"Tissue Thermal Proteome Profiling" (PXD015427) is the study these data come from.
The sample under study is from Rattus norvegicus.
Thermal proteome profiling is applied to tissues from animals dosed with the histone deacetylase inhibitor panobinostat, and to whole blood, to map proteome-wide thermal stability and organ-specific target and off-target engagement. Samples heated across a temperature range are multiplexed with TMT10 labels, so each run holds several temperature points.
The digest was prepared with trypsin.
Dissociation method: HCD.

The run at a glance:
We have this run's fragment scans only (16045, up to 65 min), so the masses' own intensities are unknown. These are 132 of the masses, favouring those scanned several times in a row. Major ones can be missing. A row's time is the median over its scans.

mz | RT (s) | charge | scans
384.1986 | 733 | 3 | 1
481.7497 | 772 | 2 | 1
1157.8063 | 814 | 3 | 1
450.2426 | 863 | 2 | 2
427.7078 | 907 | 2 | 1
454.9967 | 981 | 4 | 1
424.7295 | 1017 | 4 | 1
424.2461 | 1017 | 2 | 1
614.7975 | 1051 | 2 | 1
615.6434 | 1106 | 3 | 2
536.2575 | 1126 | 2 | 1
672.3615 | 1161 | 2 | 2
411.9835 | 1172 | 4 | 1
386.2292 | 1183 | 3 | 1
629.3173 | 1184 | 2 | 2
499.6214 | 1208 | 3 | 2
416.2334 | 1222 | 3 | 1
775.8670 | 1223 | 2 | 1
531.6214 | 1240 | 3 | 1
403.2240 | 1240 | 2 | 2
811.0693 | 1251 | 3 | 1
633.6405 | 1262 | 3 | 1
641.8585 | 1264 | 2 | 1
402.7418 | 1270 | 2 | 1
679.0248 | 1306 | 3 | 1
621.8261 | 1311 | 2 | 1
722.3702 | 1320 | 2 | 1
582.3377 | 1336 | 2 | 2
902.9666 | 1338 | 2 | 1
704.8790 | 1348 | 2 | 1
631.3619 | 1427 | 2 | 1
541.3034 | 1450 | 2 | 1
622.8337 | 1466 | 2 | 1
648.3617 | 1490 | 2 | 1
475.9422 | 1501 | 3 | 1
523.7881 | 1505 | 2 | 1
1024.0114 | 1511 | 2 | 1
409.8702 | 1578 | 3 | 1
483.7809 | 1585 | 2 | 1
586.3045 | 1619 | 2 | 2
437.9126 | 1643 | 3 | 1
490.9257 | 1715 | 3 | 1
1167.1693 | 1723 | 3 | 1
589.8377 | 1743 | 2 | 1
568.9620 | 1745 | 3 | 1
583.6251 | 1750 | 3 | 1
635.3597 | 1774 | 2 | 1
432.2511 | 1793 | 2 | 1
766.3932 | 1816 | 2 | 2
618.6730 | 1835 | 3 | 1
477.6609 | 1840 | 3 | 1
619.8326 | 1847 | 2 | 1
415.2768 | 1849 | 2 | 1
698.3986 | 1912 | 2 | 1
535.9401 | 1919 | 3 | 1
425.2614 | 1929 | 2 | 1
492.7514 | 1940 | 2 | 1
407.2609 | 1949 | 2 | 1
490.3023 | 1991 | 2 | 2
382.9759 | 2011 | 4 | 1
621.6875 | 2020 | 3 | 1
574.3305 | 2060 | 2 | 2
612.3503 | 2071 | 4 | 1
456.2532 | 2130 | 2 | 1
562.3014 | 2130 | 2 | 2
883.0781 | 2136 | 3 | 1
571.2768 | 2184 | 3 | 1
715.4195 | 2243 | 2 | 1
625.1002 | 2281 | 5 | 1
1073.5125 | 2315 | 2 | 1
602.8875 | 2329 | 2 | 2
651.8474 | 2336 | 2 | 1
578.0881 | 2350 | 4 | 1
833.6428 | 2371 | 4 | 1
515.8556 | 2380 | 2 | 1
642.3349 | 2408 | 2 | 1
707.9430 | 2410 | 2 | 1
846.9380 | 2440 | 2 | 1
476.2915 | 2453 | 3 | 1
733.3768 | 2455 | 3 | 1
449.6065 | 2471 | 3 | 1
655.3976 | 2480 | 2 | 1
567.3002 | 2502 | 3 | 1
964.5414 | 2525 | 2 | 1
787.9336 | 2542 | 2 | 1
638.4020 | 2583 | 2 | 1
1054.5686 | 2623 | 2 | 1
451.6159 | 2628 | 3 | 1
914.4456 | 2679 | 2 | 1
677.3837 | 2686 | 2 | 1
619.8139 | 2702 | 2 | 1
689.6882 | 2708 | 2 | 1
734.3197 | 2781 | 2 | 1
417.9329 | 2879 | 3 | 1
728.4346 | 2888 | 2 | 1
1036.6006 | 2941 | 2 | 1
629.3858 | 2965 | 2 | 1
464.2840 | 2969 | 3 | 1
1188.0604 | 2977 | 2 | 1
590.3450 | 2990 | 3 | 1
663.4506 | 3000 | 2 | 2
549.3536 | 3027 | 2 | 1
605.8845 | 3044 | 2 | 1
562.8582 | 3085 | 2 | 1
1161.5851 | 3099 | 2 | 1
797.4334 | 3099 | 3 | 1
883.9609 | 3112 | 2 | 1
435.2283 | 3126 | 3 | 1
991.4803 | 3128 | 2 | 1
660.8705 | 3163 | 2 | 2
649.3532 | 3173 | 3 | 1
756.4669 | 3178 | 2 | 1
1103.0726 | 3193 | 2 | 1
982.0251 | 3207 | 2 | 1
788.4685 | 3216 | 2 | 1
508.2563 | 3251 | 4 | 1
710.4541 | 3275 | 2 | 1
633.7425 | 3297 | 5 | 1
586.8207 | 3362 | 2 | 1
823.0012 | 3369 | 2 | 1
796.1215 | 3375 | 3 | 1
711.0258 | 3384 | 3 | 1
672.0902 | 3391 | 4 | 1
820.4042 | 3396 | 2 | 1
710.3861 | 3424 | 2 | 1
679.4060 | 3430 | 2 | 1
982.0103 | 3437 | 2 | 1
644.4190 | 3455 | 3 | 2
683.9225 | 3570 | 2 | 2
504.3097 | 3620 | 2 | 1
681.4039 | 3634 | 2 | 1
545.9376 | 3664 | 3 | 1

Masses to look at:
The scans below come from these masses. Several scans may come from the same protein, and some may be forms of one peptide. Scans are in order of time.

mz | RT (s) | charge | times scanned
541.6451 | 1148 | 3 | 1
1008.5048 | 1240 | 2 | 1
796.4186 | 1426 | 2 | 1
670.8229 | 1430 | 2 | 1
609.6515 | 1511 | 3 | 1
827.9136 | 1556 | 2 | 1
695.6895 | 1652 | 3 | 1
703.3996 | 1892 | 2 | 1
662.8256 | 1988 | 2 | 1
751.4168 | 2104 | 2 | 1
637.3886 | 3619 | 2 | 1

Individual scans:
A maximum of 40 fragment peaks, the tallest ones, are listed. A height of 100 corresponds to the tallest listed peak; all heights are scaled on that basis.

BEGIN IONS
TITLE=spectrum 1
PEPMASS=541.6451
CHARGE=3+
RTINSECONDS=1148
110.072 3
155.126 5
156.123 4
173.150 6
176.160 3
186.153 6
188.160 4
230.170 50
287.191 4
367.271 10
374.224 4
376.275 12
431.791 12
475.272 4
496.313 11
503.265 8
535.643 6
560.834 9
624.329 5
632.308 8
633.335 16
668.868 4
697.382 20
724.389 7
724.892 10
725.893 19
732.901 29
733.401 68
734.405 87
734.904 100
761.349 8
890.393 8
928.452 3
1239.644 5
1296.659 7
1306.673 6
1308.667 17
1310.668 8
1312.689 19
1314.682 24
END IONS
Matched peaks:
cleaved tag 230.17
b1 287.19
y2++ 367.27
b2 374.22
y1 376.28
y3++ 431.79
a3 475.27
y4++ 496.31
b3 503.27
p-H2O+++ 535.64
y5++ 560.83
b7++ 624.33
b4 632.31
y7++ 668.87
b5 761.35
b6 890.39
Peptide: [TMT6plex]-GSEEEEK[TMT6plex]K[TMT6plex], firm, 99%

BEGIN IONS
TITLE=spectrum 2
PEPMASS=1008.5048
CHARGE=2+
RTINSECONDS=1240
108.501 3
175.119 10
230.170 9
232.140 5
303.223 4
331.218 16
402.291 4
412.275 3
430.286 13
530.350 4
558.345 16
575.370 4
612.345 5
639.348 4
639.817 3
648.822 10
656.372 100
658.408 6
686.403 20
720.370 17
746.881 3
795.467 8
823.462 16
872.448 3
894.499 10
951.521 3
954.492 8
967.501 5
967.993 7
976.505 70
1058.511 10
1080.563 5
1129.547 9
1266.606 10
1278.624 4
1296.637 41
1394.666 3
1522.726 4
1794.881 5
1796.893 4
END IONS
Matched peaks:
y1 175.12
cleaved tag 230.17
a1 303.22
b1 331.22
a2 402.29
b2-H2O 412.28
b2 430.29
a3 530.35
b3 558.35
b10-H2O++ 639.82
b10++ 648.82
y6-CH4SO 656.37
a4 658.41
b4 686.40
y6 720.37
b12++ 746.88
a5 795.47
b5 823.46
y8-CH4SO 872.45
b6 894.50
b7 951.52
p-CH4SO++ 976.51
y10-CH4SO 1058.51
b8 1080.56
y11-CH4SO 1129.55
y12-CH4SO 1266.61
b10-H2O 1278.62
b10 1296.64
y13-CH4SO 1394.67
y14-CH4SO 1522.73
Peptide: [TMT6plex]-TVQQHAGETDPVTTM[Oxidation]R, firm, 99%

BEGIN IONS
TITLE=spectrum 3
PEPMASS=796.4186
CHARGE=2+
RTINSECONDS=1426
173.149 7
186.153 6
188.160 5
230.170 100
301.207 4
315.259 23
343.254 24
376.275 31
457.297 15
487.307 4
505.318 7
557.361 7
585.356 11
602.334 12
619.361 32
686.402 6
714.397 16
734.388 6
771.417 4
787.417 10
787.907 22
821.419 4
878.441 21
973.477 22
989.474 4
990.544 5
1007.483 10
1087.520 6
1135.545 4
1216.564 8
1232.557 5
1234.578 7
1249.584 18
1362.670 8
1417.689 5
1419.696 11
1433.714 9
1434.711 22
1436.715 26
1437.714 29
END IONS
Matched peaks:
cleaved tag 230.17
a1 315.26
b1 343.25
y1 376.28
b2 457.30
y2-H2O 487.31
y2 505.32
a3 557.36
b3 585.36
y3-NH3 602.33
y3 619.36
a4 686.40
b4 714.40
y4 734.39
b5 771.42
p-H2O++ 787.42
p-NH3++ 787.91
y5 821.42
y6 878.44
b7 973.48
y7-H2O 989.47
y7 1007.48
b8 1087.52
y8 1135.55
b9 1216.56
y9-NH3 1232.56
y9 1249.58
Peptide: [TMT6plex]-INQEGSDNEK[TMT6plex], firm, 99%

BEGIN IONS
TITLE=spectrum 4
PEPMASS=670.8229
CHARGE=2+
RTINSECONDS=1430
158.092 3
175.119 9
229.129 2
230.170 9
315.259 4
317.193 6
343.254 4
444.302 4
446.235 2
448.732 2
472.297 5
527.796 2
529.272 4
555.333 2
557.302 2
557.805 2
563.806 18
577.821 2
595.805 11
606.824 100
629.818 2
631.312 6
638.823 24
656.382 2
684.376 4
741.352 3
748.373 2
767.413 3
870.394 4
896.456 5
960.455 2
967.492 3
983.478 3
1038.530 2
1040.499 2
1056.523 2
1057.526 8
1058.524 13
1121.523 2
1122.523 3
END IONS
Matched peaks:
y1-NH3 158.09
y1 175.12
y2-NH3 229.13
cleaved tag 230.17
a1 315.26
y3 317.19
b1 343.25
a2 444.30
y4 446.24
b2 472.30
y5-CH4SO 529.27
b3-CH4SO 555.33
p-CH4SO++ 638.82
b4-CH4SO 684.38
b4 748.37
b6-CH4SO 960.46
Peptide: [TMT6plex]-LEM[Oxidation]EM[Oxidation]EAAR, good, 90%

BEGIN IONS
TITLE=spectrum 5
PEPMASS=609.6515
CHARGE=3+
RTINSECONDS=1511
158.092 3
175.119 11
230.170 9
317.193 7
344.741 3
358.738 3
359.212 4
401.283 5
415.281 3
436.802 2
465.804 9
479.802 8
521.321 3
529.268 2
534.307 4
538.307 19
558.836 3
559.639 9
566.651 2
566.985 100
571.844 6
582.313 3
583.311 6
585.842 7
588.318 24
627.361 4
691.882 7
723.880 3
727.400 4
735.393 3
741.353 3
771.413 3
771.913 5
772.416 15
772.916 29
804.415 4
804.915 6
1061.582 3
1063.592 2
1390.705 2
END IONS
Matched peaks:
y1-NH3 158.09
y1 175.12
cleaved tag 230.17
y3 317.19
b2++ 358.74
b1 359.21
b3++ 415.28
b4++ 479.80
y5-CH4SO 529.27
p-CH4SO+++ 588.32
Peptide: [TMT6plex]-EK[TMT6plex]LEM[Oxidation]EM[Oxidation]EAAR, good, 90%

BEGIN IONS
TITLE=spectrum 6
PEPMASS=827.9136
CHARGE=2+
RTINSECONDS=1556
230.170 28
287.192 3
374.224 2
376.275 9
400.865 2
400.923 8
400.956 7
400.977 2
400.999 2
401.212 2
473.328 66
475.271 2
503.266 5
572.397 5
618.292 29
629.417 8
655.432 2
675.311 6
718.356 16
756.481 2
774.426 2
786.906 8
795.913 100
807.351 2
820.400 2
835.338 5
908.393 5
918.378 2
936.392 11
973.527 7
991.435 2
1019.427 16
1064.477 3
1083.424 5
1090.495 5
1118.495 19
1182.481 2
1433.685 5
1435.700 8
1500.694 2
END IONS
Matched peaks:
cleaved tag 230.17
b1 287.19
b2 374.22
y1 376.28
y2 473.33
a3 475.27
b3 503.27
y3 572.40
b4 618.29
y4-CH4SO 655.43
b5 675.31
y5-CH4SO 756.48
p-CH4SO++ 795.91
a6 807.35
b6 835.34
a7 908.39
b7-H2O 918.38
b7 936.39
y7-CH4SO 973.53
b8-CH4SO 1019.43
b8 1083.42
b9-CH4SO 1118.50
Peptide: [TMT6plex]-GSEDGC[Carbamidomethyl]TM[Oxidation]VPK[TMT6plex], firm, 99%

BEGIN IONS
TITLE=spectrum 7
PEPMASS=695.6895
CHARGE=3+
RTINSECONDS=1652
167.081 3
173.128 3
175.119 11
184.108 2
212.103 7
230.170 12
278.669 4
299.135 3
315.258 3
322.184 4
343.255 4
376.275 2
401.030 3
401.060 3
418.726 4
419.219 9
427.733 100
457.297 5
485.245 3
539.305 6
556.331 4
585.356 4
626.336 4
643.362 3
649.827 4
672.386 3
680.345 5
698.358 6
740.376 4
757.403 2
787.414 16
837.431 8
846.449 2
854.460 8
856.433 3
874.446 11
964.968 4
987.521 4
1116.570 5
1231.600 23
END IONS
Matched peaks:
y1 175.12
int(PN-CO) 184.11
int(PN) 212.10
cleaved tag 230.17
y5++ 278.67
int(PNS) 299.14
a1 315.26
y6++ 322.18
b1 343.26
y8-H2O++ 418.73
y8-NH3++ 419.22
y8++ 427.73
b2 457.30
y9++ 485.25
y5-NH3 539.31
y5 556.33
b3 585.36
y6-NH3 626.34
y6 643.36
y12++ 649.83
b4 672.39
y7-NH3 740.38
y7 757.40
b5 787.41
y8-NH3 837.43
a6 846.45
y8 854.46
b6-H2O 856.43
b6 874.45
b7 987.52
b8 1116.57
b9 1231.60
Peptide: [TMT6plex]-LNQSDSIEDPNSPAGRR, firm, 99%

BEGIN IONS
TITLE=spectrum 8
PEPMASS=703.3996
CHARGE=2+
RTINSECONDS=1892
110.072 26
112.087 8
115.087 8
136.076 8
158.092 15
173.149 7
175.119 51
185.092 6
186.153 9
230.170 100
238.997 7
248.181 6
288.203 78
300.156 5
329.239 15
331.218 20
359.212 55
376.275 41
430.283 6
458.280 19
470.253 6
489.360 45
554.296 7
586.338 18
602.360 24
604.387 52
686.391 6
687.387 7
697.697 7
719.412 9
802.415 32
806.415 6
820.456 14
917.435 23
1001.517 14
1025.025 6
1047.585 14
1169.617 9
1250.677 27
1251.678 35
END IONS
Matched peaks:
cleaved tag 230.17
a1 331.22
b1 359.21
y1 376.28
a2 430.28
b2 458.28
y2 489.36
b3 586.34
y3 604.39
b4 687.39
y4 719.41
b5 802.42
y5 820.46
b6 917.44
y7 1047.59
Peptide: [TMT6plex]-EVQTN[Deamidated]DLK[TMT6plex], firm, 99%

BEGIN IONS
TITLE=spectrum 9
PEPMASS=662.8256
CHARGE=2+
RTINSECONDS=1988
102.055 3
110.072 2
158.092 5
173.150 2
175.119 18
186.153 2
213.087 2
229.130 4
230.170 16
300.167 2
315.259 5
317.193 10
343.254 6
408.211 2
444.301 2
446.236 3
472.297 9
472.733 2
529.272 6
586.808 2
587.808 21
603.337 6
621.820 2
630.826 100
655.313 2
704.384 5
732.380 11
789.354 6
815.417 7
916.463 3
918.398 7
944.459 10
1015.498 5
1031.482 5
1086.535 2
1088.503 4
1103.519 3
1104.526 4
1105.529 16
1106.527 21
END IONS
Relative to scan 4, the neutral mass is about 15.99 Da lighter. Recurring here: scan 4's b1, b2, y1, y3 and y4. Moved by the same mass: scan 4's b4 to 732.38.
Matched peaks:
imm E 102.06
y1-NH3 158.09
y1 175.12
y2-NH3 229.13
cleaved tag 230.17
y3-NH3 300.17
a1 315.26
y3 317.19
b1 343.25
a2 444.30
y4 446.24
b2 472.30
y5-CH4SO 529.27
b3 603.34
p-CH4SO++ 630.83
a4 704.38
b4 732.38
y7-CH4SO 789.35
b5-CH4SO 815.42
y8-CH4SO 918.40
b6-CH4SO 944.46
b7-CH4SO 1015.50
b8-CH4SO 1086.54
Peptide: [TMT6plex]-LEMEM[Oxidation]EAAR, firm, 99%

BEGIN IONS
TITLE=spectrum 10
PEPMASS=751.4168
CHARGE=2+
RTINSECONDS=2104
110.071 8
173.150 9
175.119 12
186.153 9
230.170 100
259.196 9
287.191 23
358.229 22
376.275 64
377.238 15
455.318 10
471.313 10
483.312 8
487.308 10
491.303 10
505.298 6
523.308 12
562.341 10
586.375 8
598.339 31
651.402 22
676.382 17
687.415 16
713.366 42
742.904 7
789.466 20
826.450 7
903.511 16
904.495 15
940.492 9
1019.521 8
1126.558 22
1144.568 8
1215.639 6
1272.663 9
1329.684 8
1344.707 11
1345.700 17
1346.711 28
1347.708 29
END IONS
Matched peaks:
cleaved tag 230.17
a1 259.20
b1 287.19
y1 376.28
a3 455.32
b3 483.31
y2 491.30
y3 562.34
b4 598.34
y4 676.38
b5 713.37
p-NH3++ 742.90
y5 789.47
b6 826.45
y6 904.50
b7 940.49
y7 1019.52
b9 1126.56
y9 1215.64
Peptide: [TMT6plex]-GPVDDINADK[TMT6plex], firm, 99%

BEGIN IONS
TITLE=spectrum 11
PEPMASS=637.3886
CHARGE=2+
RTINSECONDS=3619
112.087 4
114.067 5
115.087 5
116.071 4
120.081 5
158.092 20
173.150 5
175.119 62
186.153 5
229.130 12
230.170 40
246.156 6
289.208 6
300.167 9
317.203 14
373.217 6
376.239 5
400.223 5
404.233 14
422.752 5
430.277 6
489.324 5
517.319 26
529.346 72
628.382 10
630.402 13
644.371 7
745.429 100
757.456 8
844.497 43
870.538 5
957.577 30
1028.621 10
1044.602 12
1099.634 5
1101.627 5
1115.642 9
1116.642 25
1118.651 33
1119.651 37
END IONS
Matched peaks:
imm R-NH3 112.09
y1-NH3 158.09
y1 175.12
y2-NH3 229.13
cleaved tag 230.17
y2 246.16
a1 289.21
y3-NH3 300.17
b1 317.20
a2 376.24
b2 404.23
y4 430.28
a3 489.32
b3 517.32
y5 529.35
p-H2O++ 628.38
b4 630.40
y6 644.37
b5 745.43
y7 757.46
b6 844.50
y8 870.54
b7 957.58
b8 1028.62
Peptide: [TMT6plex]-SSLLDVLAAR, firm, 99%

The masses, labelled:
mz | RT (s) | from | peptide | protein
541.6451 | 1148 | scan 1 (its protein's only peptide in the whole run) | [TMT6plex]-GSEEEEK[TMT6plex]K[TMT6plex] | Fam114a1 (rests on one peptide)
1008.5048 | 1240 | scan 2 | [TMT6plex]-TVQQHAGETDPVTTM[Oxidation]R | Hagh
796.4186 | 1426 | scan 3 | [TMT6plex]-INQEGSDNEK[TMT6plex] | Hook3
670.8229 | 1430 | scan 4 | [TMT6plex]-LEM[Oxidation]EM[Oxidation]EAAR | Nono
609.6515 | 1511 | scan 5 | [TMT6plex]-EK[TMT6plex]LEM[Oxidation]EM[Oxidation]EAAR | Nono
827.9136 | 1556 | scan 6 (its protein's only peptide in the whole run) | [TMT6plex]-GSEDGC[Carbamidomethyl]TM[Oxidation]VPK[TMT6plex] | Smpd2 (rests on one peptide)
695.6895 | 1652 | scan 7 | [TMT6plex]-LNQSDSIEDPNSPAGRR | Hook3
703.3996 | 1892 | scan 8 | [TMT6plex]-EVQTN[Deamidated]DLK[TMT6plex] | Rps3a
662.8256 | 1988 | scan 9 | [TMT6plex]-LEMEM[Oxidation]EAAR | Nono
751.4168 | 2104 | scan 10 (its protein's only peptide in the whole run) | [TMT6plex]-GPVDDINADK[TMT6plex] | Ist1 (rests on one peptide)
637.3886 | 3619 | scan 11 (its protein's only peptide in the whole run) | [TMT6plex]-SSLLDVLAAR | Abcg2 (rests on one peptide)

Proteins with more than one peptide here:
- Scans 3 and 7: 2 peptides of Protein Hook homolog 3 (Hook3, A0A8I5ZWS4). These scans cover residues 227-243 and 479-488 of its 725 residues.
- Scans 4, 5 and 9: 2 peptides of Non-POU domain-containing octamer-binding protein (Nono, Q5FVM4). These scans cover residues 299-309 of its 476 residues.